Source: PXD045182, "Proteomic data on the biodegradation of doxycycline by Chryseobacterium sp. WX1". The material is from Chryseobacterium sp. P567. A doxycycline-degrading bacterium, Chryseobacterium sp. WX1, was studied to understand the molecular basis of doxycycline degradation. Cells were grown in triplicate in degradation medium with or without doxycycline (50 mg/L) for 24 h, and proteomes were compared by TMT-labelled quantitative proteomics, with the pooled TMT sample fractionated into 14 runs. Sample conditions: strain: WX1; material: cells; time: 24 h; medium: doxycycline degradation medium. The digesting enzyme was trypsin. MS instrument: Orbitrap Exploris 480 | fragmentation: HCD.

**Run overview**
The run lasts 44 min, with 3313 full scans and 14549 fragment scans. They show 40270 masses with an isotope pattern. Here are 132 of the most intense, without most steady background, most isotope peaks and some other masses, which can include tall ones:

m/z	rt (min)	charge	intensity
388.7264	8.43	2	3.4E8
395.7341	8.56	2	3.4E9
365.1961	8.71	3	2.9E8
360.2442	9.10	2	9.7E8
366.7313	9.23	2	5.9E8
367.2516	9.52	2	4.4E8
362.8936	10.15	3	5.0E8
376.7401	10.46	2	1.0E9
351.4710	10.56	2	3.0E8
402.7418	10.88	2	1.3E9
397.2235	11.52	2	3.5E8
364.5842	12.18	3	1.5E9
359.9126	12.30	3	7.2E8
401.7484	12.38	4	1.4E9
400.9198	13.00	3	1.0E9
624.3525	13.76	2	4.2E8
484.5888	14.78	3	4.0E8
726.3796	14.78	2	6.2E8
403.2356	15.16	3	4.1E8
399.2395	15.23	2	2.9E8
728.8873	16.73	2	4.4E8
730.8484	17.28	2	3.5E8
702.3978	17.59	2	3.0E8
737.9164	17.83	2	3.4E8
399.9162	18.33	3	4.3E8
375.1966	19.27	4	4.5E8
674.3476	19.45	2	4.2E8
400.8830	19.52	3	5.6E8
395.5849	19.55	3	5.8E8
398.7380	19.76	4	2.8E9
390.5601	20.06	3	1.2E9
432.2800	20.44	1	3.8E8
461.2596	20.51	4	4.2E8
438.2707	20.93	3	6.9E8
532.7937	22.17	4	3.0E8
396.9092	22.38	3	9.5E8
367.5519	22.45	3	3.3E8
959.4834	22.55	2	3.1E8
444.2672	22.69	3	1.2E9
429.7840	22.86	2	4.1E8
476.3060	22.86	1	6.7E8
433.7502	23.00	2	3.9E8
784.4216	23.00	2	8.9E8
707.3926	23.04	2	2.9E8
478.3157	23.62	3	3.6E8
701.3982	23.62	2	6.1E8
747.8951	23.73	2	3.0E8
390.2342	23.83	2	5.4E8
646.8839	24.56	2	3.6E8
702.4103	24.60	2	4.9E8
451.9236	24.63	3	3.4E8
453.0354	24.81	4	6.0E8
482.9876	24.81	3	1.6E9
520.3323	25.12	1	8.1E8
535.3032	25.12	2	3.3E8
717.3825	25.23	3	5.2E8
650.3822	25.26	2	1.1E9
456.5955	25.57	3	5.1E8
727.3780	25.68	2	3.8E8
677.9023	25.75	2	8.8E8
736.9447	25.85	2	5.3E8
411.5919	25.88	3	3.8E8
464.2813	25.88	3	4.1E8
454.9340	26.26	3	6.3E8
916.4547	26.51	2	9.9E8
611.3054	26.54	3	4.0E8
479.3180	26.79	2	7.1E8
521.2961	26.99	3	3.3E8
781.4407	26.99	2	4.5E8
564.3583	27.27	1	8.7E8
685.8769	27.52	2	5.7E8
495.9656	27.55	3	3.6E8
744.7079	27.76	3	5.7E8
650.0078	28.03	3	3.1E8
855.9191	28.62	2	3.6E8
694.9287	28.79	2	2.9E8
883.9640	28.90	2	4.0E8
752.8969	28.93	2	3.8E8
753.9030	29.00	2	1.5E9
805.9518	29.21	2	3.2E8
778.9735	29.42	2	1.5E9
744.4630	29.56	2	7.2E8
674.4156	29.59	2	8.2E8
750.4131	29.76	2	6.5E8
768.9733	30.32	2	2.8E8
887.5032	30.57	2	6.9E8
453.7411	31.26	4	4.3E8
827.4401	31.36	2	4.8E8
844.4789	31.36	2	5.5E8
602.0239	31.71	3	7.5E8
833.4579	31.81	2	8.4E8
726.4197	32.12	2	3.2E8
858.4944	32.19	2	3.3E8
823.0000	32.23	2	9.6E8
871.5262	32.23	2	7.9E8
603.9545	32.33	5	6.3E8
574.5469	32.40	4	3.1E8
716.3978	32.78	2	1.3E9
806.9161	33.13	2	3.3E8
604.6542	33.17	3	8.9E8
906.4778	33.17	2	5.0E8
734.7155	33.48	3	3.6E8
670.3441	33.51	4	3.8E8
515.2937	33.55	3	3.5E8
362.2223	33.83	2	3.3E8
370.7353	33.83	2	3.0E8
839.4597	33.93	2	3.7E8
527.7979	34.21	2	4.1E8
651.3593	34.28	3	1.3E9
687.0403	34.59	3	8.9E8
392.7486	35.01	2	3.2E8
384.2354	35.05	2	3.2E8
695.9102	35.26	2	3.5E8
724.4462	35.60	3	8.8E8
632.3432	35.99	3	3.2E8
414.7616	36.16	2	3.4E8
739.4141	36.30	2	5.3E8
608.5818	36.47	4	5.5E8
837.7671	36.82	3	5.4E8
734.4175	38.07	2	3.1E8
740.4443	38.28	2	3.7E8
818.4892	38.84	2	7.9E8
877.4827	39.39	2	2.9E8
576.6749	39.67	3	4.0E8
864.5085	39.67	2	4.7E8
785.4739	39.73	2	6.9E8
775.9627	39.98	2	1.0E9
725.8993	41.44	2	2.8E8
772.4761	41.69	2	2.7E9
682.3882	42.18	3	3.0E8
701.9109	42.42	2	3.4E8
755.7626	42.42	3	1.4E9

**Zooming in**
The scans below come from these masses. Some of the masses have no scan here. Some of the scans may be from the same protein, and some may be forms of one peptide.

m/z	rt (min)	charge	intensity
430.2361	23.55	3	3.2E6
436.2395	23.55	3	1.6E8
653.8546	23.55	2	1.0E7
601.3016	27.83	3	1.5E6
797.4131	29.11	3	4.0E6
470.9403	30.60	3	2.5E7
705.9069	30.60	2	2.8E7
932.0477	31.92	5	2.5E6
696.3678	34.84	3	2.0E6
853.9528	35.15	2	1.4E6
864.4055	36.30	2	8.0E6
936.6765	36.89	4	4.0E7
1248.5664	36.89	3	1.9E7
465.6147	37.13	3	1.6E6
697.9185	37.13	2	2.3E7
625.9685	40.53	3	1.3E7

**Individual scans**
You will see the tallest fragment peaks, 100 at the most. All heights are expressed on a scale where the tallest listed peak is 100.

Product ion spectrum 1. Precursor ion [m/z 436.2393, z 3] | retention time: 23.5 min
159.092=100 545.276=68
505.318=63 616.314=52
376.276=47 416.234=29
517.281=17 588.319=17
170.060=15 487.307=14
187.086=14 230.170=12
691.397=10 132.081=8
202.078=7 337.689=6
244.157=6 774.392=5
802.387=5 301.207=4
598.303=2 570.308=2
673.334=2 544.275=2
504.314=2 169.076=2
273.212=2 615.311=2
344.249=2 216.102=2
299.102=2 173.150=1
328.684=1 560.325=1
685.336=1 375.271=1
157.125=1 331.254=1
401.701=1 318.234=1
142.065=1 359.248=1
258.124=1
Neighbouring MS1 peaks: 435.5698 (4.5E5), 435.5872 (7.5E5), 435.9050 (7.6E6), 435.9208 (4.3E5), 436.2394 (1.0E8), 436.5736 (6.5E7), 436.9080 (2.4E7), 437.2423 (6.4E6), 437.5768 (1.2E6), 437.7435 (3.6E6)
Hits:
1. [+229.1629]-ADEAWEK[+229.1629] - 99%
Fragment assignments: 376.276 -> y1; 505.318 -> y2; 691.397 -> y3; 301.207 -> b1; 416.234 -> b2; 545.276 -> b3; 616.314 -> b4; 802.387 -> b5; 359.248 -> y1-NH3; 487.307 -> y2-H2O; 244.157 -> y2-H2O++; 337.689 -> y3-NH3++; 598.303 -> b4-H2O; 273.212 -> a1; 517.281 -> a3; 588.319 -> a4; 258.124 -> internal AW; 159.092 -> immonium W; 230.170 -> cleaved tag

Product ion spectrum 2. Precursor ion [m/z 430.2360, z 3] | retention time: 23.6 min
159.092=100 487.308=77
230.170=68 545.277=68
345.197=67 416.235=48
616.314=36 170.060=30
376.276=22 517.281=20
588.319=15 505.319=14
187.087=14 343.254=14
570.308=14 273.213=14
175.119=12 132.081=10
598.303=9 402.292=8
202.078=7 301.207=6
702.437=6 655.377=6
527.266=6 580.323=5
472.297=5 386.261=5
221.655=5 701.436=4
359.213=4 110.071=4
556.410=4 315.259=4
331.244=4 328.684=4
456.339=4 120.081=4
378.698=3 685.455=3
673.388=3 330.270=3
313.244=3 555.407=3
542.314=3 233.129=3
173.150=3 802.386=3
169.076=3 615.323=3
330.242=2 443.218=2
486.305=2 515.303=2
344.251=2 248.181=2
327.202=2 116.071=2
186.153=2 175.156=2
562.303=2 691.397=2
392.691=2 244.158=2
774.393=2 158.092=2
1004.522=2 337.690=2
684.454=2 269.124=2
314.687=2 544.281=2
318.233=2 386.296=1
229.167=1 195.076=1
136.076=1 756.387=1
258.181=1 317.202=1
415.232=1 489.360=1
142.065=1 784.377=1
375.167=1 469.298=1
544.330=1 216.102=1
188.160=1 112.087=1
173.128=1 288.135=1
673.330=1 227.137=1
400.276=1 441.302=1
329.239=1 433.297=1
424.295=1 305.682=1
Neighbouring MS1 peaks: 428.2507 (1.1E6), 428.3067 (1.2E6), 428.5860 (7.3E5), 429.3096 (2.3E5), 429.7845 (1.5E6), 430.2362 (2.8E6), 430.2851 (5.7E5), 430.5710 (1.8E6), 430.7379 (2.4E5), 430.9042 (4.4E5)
Against scan 1, the neutral mass is about 18.01 Da lighter. Recurring here: scan 1's b1, b2, b3, b4, b5 and y1. Moved by the same mass: scan 1's y2 to 487.308, y3 to 673.388.
Hits:
1. [+229.1629]-ADEAWE[-18.0106]K[+229.1629] - 90%
Fragment assignments: 376.276 -> y1; 487.308 -> y2; 244.158 -> y2++; 673.388 -> y3; 301.207 -> b1; 416.235 -> b2; 545.277 -> b3; 616.314 -> b4; 802.386 -> b5; 469.298 -> y2-H2O; 655.377 -> y3-H2O; 328.684 -> y3-NH3++; 527.266 -> b3-H2O; 598.303 -> b4-H2O; 784.377 -> b5-H2O; 273.213 -> a1; 517.281 -> a3; 588.319 -> a4; 774.393 -> a5; 159.092 -> immonium W; 230.170 -> cleaved tag

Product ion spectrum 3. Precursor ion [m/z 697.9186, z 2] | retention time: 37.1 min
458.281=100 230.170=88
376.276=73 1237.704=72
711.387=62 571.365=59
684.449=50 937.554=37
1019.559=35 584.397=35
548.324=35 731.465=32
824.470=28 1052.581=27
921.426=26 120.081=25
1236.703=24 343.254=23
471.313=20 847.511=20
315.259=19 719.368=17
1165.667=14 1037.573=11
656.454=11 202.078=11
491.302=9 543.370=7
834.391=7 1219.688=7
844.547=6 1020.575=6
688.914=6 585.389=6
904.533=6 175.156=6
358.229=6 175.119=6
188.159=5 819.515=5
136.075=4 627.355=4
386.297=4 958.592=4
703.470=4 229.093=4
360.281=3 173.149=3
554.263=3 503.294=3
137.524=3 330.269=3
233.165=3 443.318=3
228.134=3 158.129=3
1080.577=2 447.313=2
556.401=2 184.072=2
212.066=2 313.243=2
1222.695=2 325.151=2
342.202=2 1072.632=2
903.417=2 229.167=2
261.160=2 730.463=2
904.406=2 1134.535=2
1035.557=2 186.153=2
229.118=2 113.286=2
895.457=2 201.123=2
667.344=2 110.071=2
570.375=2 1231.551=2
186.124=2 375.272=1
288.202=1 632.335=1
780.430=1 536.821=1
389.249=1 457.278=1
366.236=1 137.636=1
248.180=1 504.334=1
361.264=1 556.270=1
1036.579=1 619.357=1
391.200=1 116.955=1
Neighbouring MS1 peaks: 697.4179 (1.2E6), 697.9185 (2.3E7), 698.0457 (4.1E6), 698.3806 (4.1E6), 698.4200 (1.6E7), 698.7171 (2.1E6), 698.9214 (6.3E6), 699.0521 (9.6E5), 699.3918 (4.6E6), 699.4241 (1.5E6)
Hits:
1. [+229.1629]-LDLIYGDK[+229.1629] - 99%
Fragment assignments: 376.276 -> y1; 491.302 -> y2; 548.324 -> y3; 711.387 -> y4; 824.470 -> y5; 937.554 -> y6; 1052.581 -> y7; 343.254 -> b1; 458.281 -> b2; 571.365 -> b3; 684.449 -> b4; 847.511 -> b5; 904.533 -> b6; 1019.559 -> b7; 1035.557 -> y7-NH3; 315.259 -> a1; 543.370 -> a3; 656.454 -> a4; 819.515 -> a5; 688.914 -> parent-H2O++; 201.123 -> internal DL-CO; 229.118 -> internal DL; 342.202 -> internal DLI; 136.075 -> immonium Y; 230.170 -> cleaved tag

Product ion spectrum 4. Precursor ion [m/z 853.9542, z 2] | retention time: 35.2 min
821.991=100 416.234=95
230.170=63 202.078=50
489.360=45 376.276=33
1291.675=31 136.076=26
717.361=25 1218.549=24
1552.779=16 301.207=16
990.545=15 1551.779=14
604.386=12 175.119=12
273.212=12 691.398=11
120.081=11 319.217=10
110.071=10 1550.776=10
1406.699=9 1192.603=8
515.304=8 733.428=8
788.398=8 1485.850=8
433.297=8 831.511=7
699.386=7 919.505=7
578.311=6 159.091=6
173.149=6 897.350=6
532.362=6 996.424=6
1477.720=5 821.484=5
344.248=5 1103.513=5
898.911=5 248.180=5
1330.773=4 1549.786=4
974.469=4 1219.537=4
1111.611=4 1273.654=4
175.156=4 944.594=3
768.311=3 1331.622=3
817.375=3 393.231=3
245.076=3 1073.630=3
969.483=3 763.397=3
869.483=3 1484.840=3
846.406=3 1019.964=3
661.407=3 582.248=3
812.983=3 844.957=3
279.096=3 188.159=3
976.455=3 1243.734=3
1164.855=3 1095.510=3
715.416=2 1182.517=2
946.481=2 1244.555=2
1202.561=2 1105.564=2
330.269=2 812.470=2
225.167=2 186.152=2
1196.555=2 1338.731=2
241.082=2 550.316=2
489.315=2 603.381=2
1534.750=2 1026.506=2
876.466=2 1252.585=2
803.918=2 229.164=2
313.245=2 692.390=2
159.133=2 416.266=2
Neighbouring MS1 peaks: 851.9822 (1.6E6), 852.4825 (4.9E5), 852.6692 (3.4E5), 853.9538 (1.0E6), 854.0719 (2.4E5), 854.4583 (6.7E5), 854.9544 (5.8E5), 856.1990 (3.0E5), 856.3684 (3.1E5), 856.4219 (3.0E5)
Hits:
1. [+229.1629]-AN[+0.9840]VSDAWEDIK[+229.1629] - 99%
Fragment assignments: 376.276 -> y1; 489.360 -> y2; 604.386 -> y3; 733.428 -> y4; 919.505 -> y5; 990.545 -> y6; 1105.564 -> y7; 1192.603 -> y8; 1291.675 -> y9; 1406.699 -> y10; 301.207 -> b1; 416.234 -> b2; 515.304 -> b3; 717.361 -> b5; 788.398 -> b6; 974.469 -> b7; 1103.513 -> b8; 1218.549 -> b9; 1331.622 -> b10; 715.416 -> y4-H2O; 1273.654 -> y9-H2O; 273.212 -> a1; 946.481 -> a7; 245.076 -> internal ED; 159.091 -> immonium W; 230.170 -> cleaved tag

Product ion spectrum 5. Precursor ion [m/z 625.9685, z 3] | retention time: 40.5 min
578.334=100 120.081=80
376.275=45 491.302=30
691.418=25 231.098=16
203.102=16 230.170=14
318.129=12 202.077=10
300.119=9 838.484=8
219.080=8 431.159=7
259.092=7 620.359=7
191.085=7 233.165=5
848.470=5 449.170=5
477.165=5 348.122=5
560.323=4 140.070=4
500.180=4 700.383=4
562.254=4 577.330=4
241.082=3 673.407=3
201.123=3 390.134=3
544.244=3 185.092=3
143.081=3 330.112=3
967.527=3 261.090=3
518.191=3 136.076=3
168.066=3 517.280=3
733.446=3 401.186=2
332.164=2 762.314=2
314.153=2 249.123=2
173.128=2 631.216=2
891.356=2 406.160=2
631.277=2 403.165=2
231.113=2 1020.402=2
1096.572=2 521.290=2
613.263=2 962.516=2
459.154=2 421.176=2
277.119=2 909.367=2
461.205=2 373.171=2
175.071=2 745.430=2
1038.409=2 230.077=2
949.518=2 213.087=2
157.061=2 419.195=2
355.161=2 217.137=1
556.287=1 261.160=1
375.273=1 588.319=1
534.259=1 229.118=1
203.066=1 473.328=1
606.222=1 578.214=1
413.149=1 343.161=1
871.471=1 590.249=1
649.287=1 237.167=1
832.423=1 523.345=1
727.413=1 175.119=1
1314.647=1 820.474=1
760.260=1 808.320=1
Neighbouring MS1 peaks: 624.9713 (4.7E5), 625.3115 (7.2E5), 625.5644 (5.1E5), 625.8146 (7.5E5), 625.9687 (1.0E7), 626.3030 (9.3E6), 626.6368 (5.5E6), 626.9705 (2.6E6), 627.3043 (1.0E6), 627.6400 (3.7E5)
Hits:
1. TESMISMEEFLSDK[+229.1629] - 99%
Fragment assignments: 376.275 -> y1; 491.302 -> y2; 578.334 -> y3; 691.418 -> y4; 838.484 -> y5; 967.527 -> y6; 1096.572 -> y7; 1314.647 -> y9; 231.098 -> b2; 318.129 -> b3; 449.170 -> b4; 562.254 -> b5; 649.287 -> b6; 909.367 -> b8; 1038.409 -> b9; 560.323 -> y3-H2O; 673.407 -> y4-H2O; 820.474 -> y5-H2O; 949.518 -> y6-H2O; 213.087 -> b2-H2O; 300.119 -> b3-H2O; 431.159 -> b4-H2O; 544.244 -> b5-H2O; 631.277 -> b6-H2O; 762.314 -> b7-H2O; 891.356 -> b8-H2O; 1020.402 -> b9-H2O; 203.102 -> a2; 421.176 -> a4; 534.259 -> a5; 173.128 -> internal IS-CO; 175.071 -> internal SD-CO; 191.085 -> internal SM-CO; 201.123 -> internal IS; 203.066 -> internal SD; 219.080 -> internal SM; 233.165 -> internal FL-CO; 241.082 -> internal EE-H2O; 249.123 -> internal EF-CO; 259.092 -> internal EE; 261.090 -> internal ME; 261.160 -> internal FL; 277.119 -> internal EF; 314.153 -> internal SMI-H2O; 330.112 -> internal ESM-H2O; 332.164 -> internal SMI; 348.122 -> internal ESM; 390.134 -> internal MEE; 406.160 -> internal EEF; 419.195 -> internal SMIS; 461.205 -> internal ESMI; 477.165 -> internal SMEE; 120.081 -> immonium F; 230.170 -> cleaved tag

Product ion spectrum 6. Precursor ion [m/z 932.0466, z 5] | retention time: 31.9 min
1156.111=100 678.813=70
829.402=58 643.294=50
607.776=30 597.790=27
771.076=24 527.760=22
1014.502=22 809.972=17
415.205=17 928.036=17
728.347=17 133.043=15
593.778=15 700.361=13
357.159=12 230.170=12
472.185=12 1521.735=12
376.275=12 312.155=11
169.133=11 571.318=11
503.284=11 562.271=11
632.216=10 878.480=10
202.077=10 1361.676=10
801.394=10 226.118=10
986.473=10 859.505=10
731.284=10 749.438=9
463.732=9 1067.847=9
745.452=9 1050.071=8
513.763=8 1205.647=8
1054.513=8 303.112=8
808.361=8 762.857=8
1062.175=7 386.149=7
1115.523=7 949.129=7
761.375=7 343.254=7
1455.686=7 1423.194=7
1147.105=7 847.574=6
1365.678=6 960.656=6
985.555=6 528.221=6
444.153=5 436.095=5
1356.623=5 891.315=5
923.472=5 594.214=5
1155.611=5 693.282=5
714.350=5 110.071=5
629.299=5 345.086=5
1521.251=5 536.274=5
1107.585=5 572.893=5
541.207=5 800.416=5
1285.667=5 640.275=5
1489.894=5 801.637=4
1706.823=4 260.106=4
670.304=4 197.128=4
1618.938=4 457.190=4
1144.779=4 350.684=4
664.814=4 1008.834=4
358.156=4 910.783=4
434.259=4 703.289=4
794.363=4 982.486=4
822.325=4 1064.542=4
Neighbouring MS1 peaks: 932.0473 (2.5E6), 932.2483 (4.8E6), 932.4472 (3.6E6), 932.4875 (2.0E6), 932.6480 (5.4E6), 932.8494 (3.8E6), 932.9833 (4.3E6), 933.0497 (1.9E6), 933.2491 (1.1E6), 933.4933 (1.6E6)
Hits:
1. [+229.1629]-GFHEEPQC[+57.0215]AAVC[+57.0215]PVDC[+57.0215]C[+57.0215]VPDEDHVESEEALLNK[+229.1629]K[+229.1629] - 99%
Fragment assignments: 376.275 -> y1; 847.574 -> y3; 960.656 -> y4; 1144.779 -> y6; 572.893 -> y6++; 1489.894 -> y9; 745.452 -> y9++; 1618.938 -> y10; 809.972 -> y10++; 859.505 -> y11++; 928.036 -> y12++; 985.555 -> y13++; 1050.071 -> y14++; 1107.585 -> y15++; 1156.111 -> y16++; 771.076 -> y16+++; 1205.647 -> y17++; 1285.667 -> y18++; 1365.678 -> y19++; 910.783 -> y19+++; 1423.194 -> y20++; 949.129 -> y20+++; 1521.251 -> y22++; 1014.502 -> y22+++; 1067.847 -> y23+++; 434.259 -> b2; 571.318 -> b3; 700.361 -> b4; 350.684 -> b4++; 829.402 -> b5; 415.205 -> b5++; 463.732 -> b6++; 1054.513 -> b7; 527.760 -> b7++; 607.776 -> b8++; 643.294 -> b9++; 1356.623 -> b10; 678.813 -> b10++; 1455.686 -> b11; 728.347 -> b11++; 808.361 -> b12++; 1147.105 -> y16-H2O++; 670.304 -> b10-NH3++; 169.133 -> internal PV-CO; 197.128 -> internal PV; 226.118 -> internal PQ; 260.106 -> internal VC[+57.0215]; 303.112 -> internal C[+57.0215]AA; 312.155 -> internal PVD; 357.159 -> internal VC[+57.0215]P; 386.149 -> internal PQC[+57.0215]; 436.095 -> internal DC[+57.0215]C[+57.0215]; 472.185 -> internal C[+57.0215]PVD; 528.221 -> internal PQC[+57.0215]AA; 594.214 -> internal PDEDH; 632.216 -> internal PVDC[+57.0215]C[+57.0215]; 693.282 -> internal PDEDHV; 731.284 -> internal PVDC[+57.0215]C[+57.0215]V; 110.071 -> immonium H; 133.043 -> immonium C(cam); 230.170 -> cleaved tag

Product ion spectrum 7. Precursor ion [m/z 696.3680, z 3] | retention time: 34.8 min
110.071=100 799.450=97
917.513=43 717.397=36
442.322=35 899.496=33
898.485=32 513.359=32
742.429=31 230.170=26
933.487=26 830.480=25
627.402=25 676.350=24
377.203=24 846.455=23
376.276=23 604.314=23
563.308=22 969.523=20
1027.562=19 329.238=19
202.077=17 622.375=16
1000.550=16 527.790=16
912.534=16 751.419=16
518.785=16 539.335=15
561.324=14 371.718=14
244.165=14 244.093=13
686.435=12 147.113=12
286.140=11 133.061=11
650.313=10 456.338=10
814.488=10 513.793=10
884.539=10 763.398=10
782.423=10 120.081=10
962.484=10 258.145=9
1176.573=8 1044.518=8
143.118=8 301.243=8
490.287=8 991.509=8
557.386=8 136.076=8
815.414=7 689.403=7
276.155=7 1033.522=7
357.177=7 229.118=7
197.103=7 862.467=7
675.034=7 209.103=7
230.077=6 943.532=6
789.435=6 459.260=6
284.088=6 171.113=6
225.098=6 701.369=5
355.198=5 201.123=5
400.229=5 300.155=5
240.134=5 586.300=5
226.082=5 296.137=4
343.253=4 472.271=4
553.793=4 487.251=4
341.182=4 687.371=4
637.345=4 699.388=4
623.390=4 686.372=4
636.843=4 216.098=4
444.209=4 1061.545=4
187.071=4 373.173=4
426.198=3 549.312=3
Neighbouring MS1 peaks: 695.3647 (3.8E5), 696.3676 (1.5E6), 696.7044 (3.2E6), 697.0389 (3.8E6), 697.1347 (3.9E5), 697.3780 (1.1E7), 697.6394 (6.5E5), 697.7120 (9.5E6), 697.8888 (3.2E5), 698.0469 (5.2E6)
Hits:
1. [+229.1629]-ETGSIISHAFEM[+15.9949]YK[+229.1629] - 98%
Fragment assignments: 376.276 -> y1; 539.335 -> y2; 686.372 -> y3; 815.414 -> y4; 962.484 -> y5; 1033.522 -> y6; 604.314 -> b4; 717.397 -> b5; 830.480 -> b6; 917.513 -> b7; 527.790 -> b8++; 563.308 -> b9++; 636.843 -> b10++; 701.369 -> b11++; 622.375 -> y3-CH4SO; 751.419 -> y4-CH4SO; 898.485 -> y5-CH4SO; 969.523 -> y6-CH4SO; 586.300 -> b4-H2O; 699.388 -> b5-H2O; 899.496 -> b7-H2O; 518.785 -> b8-H2O++; 689.403 -> a5; 675.034 -> parent-CH4SO+++; 240.134 -> internal GSI-H2O; 258.145 -> internal GSI; 296.137 -> internal SHA; 110.071 -> immonium H; 120.081 -> immonium F; 136.076 -> immonium Y; 230.170 -> cleaved tag; 637.345 -> b10++ 13C

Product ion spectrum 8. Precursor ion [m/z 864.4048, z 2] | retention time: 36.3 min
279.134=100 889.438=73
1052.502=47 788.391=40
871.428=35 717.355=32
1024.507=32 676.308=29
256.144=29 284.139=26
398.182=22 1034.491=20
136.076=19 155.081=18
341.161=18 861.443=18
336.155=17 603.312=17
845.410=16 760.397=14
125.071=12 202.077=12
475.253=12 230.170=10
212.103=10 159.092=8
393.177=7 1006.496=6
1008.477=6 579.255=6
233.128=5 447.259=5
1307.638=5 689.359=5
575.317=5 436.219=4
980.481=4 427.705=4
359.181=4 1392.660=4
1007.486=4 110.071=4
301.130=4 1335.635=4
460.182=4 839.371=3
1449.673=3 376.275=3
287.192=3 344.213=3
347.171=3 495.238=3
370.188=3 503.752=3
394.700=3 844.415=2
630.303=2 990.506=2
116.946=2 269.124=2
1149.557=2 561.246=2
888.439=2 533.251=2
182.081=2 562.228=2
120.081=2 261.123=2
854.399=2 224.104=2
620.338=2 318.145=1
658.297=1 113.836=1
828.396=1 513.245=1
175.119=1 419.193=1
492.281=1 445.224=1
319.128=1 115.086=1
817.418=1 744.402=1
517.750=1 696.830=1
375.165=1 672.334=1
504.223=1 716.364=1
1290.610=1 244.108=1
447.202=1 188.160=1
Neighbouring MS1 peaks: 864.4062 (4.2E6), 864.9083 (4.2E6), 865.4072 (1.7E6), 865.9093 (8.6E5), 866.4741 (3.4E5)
Hits:
1. [+229.1629]-GGMQNATYPWGGPY - 99%
Fragment assignments: 182.081 -> y1; 279.134 -> y2; 336.155 -> y3; 393.177 -> y4; 579.255 -> y5; 676.308 -> y6; 839.371 -> y7; 287.192 -> b1; 344.213 -> b2; 475.253 -> b3; 603.312 -> b4; 717.355 -> b5; 788.391 -> b6; 889.438 -> b7; 1052.502 -> b8; 1149.557 -> b9; 1335.635 -> b10; 1392.660 -> b11; 1449.673 -> b12; 261.123 -> y2-H2O; 318.145 -> y3-H2O; 375.165 -> y4-H2O; 871.428 -> b7-H2O; 1034.491 -> b8-H2O; 447.259 -> a3; 575.317 -> a4; 689.359 -> a5; 760.397 -> a6; 861.443 -> a7; 1024.507 -> a8; 1307.638 -> a10; 155.081 -> internal GP; 212.103 -> internal GGP; 244.108 -> internal WG; 256.144 -> internal PW-CO; 284.139 -> internal PW; 301.130 -> internal WGG; 341.161 -> internal PWG; 398.182 -> internal PWGG; 447.202 -> internal YPW; 495.238 -> internal PWGGP; 504.223 -> internal YPWG; 136.076 -> immonium Y; 159.092 -> immonium W; 230.170 -> cleaved tag

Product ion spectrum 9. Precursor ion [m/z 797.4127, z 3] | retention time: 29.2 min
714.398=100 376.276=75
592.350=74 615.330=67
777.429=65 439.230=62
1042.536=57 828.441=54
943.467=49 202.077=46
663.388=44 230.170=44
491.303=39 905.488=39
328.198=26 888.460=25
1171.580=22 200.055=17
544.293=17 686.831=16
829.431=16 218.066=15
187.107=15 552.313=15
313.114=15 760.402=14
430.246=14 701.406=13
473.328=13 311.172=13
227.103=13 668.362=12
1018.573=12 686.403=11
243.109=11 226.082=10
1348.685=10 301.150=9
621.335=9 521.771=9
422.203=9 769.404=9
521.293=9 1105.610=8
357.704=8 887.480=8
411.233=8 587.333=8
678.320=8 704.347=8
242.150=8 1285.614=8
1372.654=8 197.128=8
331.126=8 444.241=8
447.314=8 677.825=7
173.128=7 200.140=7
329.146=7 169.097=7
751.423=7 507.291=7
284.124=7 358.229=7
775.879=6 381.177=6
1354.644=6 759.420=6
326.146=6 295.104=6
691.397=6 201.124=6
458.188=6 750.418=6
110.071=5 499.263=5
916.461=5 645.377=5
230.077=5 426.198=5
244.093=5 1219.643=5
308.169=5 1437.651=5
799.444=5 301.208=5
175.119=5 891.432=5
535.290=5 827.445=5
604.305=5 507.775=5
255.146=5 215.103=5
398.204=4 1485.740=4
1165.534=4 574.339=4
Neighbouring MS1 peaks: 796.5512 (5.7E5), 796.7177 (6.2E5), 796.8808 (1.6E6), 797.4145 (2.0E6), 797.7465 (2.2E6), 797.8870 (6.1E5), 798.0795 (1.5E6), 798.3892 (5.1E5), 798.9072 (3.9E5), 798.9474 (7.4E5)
Hits:
1. [+229.1629]-AENAVNN[+0.9840]VENSLQNATDK[+229.1629] - 70%
2. [+229.1629]-AENAVN[+0.9840]NVENSLQNATDK[+229.1629] - 30%
Fragment assignments for the first candidate: 376.276 -> y1; 491.303 -> y2; 592.350 -> y3; 663.388 -> y4; 777.429 -> y5; 905.488 -> y6; 1018.573 -> y7; 1105.610 -> y8; 1219.643 -> y9; 1348.685 -> y10; 888.460 -> y14++; 301.208 -> b1; 430.246 -> b2; 544.293 -> b3; 615.330 -> b4; 714.398 -> b5; 828.441 -> b6; 943.467 -> b7; 1042.536 -> b8; 1171.580 -> b9; 1285.614 -> b10; 1372.654 -> b11; 1485.740 -> b12; 574.339 -> y3-H2O; 645.377 -> y4-H2O; 759.420 -> y5-H2O; 760.402 -> y5-NH3; 887.480 -> y6-H2O; 444.241 -> y6-H2O++; 1354.644 -> b11-H2O; 587.333 -> a4; 686.403 -> a5; 173.128 -> internal SL-CO; 187.107 -> internal N[+0.9840]V-CO; 201.124 -> internal SL; 215.103 -> internal N[+0.9840]V; 226.082 -> internal EN-H2O; 230.077 -> internal NN[+0.9840]; 242.150 -> internal LQ; 243.109 -> internal QN; 244.093 -> internal EN; 313.114 -> internal ENS-H2O; 329.146 -> internal VNN[+0.9840]; 331.126 -> internal ENS; 458.188 -> internal NN[+0.9840]VE; 230.170 -> cleaved tag

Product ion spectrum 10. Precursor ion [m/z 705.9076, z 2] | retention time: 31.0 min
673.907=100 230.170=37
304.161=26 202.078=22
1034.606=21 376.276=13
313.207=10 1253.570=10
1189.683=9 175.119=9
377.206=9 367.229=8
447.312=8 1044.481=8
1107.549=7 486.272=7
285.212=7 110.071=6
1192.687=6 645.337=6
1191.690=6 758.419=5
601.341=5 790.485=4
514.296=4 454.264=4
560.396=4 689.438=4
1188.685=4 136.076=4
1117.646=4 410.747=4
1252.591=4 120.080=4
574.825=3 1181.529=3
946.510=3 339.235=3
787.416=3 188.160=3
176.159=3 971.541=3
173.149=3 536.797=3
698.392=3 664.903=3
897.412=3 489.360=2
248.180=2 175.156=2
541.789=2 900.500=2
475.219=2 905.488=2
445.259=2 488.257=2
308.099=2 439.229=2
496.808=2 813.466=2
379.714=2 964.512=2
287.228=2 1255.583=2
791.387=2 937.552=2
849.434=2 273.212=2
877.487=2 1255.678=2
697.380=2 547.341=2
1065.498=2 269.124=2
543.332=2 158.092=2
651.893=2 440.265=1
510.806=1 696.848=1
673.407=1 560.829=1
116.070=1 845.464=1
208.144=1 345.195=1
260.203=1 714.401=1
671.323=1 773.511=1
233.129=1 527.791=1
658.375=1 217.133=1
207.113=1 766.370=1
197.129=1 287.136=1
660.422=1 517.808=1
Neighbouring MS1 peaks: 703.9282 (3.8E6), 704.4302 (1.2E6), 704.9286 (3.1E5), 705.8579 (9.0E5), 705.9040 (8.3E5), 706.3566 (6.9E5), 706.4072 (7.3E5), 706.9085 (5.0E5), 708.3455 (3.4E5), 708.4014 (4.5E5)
Hits:
1. [+229.1629]-M[+15.9949]PFTEIAK[+229.1629] - 90%
Fragment assignments: 376.276 -> y1; 447.312 -> y2; 560.396 -> y3; 689.438 -> y4; 790.485 -> y5; 937.552 -> y6; 1034.606 -> y7; 517.808 -> y7++; 377.206 -> b1; 658.375 -> b4-CH4SO; 787.416 -> b5-CH4SO; 900.500 -> b6-CH4SO; 971.541 -> b7-CH4SO; 673.907 -> parent-CH4SO++; 120.080 -> immonium F; 230.170 -> cleaved tag

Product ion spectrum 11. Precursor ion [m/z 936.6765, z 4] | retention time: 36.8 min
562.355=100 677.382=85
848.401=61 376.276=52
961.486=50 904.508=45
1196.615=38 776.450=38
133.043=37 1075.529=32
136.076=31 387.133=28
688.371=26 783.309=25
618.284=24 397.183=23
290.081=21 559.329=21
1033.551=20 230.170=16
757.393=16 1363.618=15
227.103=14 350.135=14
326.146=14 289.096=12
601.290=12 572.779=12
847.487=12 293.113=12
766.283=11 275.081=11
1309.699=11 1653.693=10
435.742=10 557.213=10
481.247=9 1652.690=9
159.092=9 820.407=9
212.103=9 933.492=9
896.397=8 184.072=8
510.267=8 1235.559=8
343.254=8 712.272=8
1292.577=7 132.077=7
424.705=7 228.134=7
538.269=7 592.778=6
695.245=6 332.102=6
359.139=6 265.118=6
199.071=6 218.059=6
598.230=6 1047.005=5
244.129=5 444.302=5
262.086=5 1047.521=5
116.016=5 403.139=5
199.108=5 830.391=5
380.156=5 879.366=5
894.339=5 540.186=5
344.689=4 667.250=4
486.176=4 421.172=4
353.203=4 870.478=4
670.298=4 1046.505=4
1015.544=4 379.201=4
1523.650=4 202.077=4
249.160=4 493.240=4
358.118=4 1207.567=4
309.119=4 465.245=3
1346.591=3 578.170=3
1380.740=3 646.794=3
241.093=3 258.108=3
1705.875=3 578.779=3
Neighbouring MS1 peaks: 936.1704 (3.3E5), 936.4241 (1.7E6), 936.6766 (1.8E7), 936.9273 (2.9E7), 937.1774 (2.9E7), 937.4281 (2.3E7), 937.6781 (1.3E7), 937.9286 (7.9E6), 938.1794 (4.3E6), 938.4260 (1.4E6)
Hits:
1. [+229.1629]-ITDEC[+57.0215]INC[+57.0215]GAC[+57.0215]EPEC[+57.0215]PNNAIYEGAVDWK[+229.1629] - 99%
Fragment assignments: 376.276 -> y1; 562.355 -> y2; 677.382 -> y3; 776.450 -> y4; 847.487 -> y5; 904.508 -> y6; 1033.551 -> y7; 1196.615 -> y8; 1309.699 -> y9; 1380.740 -> y10; 1705.875 -> y13; 1046.505 -> y16++; 343.254 -> b1; 444.302 -> b2; 559.329 -> b3; 688.371 -> b4; 848.401 -> b5; 961.486 -> b6; 1075.529 -> b7; 1235.559 -> b8; 1292.577 -> b9; 1363.618 -> b10; 1523.650 -> b11; 1652.690 -> b12; 1015.544 -> y7-H2O; 830.391 -> b5-H2O; 1346.591 -> b10-NH3; 820.407 -> a5; 933.492 -> a6; 1207.567 -> a8; 199.108 -> internal EP-CO; 212.103 -> internal PN; 218.059 -> internal C[+57.0215]G; 227.103 -> internal EP; 228.134 -> internal IN; 258.108 -> internal EGA; 262.086 -> internal EC[+57.0215]-CO; 265.118 -> internal YE-CO; 275.081 -> internal NC[+57.0215]; 289.096 -> internal C[+57.0215]GA; 290.081 -> internal EC[+57.0215]; 293.113 -> internal YE; 326.146 -> internal PNN; 332.102 -> internal NC[+57.0215]G; 350.135 -> internal YEG; 387.133 -> internal C[+57.0215]EP; 397.183 -> internal PNNA; 403.139 -> internal NC[+57.0215]GA; 421.172 -> internal YEGA; 486.176 -> internal C[+57.0215]PNN; 510.267 -> internal PNNAI; 598.230 -> internal PEC[+57.0215]PN; 712.272 -> internal PEC[+57.0215]PNN; 133.043 -> immonium C(cam); 136.076 -> immonium Y; 159.092 -> immonium W; 230.170 -> cleaved tag; 1047.005 -> y16++ 13C; 1653.693 -> b12 13C

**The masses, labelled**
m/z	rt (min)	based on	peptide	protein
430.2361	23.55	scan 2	[+229.1629]-ADEAWE[-18.0106]K[+229.1629]	YtxH domain-containing protein (A0A411DTF5)
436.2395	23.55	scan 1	[+229.1629]-ADEAWEK[+229.1629]	YtxH domain-containing protein (A0A411DTF5)
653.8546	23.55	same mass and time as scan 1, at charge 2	[+229.1629]-ADEAWEK[+229.1629]	YtxH domain-containing protein (A0A411DTF5)
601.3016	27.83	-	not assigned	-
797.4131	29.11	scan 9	[+229.1629]-AENAVNN[+0.9840]VENSLQNATDK[+229.1629] (site uncertain)	YtxH domain-containing protein (A0A411DTF5)
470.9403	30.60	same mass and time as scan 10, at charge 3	[+229.1629]-M[+15.9949]PFTEIAK[+229.1629]	AsnC family transcriptional regulator (A0A411DQ01)
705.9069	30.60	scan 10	[+229.1629]-M[+15.9949]PFTEIAK[+229.1629]	AsnC family transcriptional regulator (A0A411DQ01)
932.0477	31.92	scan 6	[+229.1629]-GFHEEPQC[+57.0215]AAVC[+57.0215]PVDC[+57.0215]C[+57.0215]VPDEDHVESEEALLNK[+229.1629]K[+229.1629]	4Fe-4S dicluster domain-containing protein (A0A1Z3VZB9)
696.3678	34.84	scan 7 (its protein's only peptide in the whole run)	[+229.1629]-ETGSIISHAFEM[+15.9949]YK[+229.1629]	Beta-carotene 15,15'-monooxygenase (A0A411DPE5) (rests on one peptide)
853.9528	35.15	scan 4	[+229.1629]-AN[+0.9840]VSDAWEDIK[+229.1629]	YtxH domain-containing protein (A0A411DTF5)
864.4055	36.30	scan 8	[+229.1629]-GGMQNATYPWGGPY	gldK
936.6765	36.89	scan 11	[+229.1629]-ITDEC[+57.0215]INC[+57.0215]GAC[+57.0215]EPEC[+57.0215]PNNAIYEGAVDWK[+229.1629]	4Fe-4S dicluster domain-containing protein (A0A1Z3VZB9)
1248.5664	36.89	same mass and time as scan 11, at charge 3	[+229.1629]-ITDEC[+57.0215]INC[+57.0215]GAC[+57.0215]EPEC[+57.0215]PNNAIYEGAVDWK[+229.1629]	4Fe-4S dicluster domain-containing protein (A0A1Z3VZB9)
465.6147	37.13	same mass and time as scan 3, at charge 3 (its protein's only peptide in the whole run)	[+229.1629]-LDLIYGDK[+229.1629]	Class A beta-lactamase-related serine hydrolase (A0A411DP40) (rests on one peptide)
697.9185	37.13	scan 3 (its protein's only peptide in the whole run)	[+229.1629]-LDLIYGDK[+229.1629]	Class A beta-lactamase-related serine hydrolase (A0A411DP40) (rests on one peptide)
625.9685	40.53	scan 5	TESMISMEEFLSDK[+229.1629]	AsnC family transcriptional regulator (A0A411DQ01)

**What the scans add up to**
- Scans 1, 2, 4 and 9: 3 peptides of YtxH domain-containing protein (EU348_21415, A0A411DTF5, Chryseobacterium indologenes). These scans cover residues 9-26, 63-73 and 76-82 of its 99 residues.
- Scans 5 and 10: 2 peptides of AsnC family transcriptional regulator (EU348_15220, A0A411DQ01, Chryseobacterium indologenes). These scans cover residues 22-29 and 134-147 of its 156 residues.
- Scans 6 and 11: 2 peptides of 4Fe-4S dicluster domain-containing protein (EG352_01620, A0A1Z3VZB9, Chryseobacterium indologenes). These scans cover residues 5-32 and 77-110 of its 116 residues.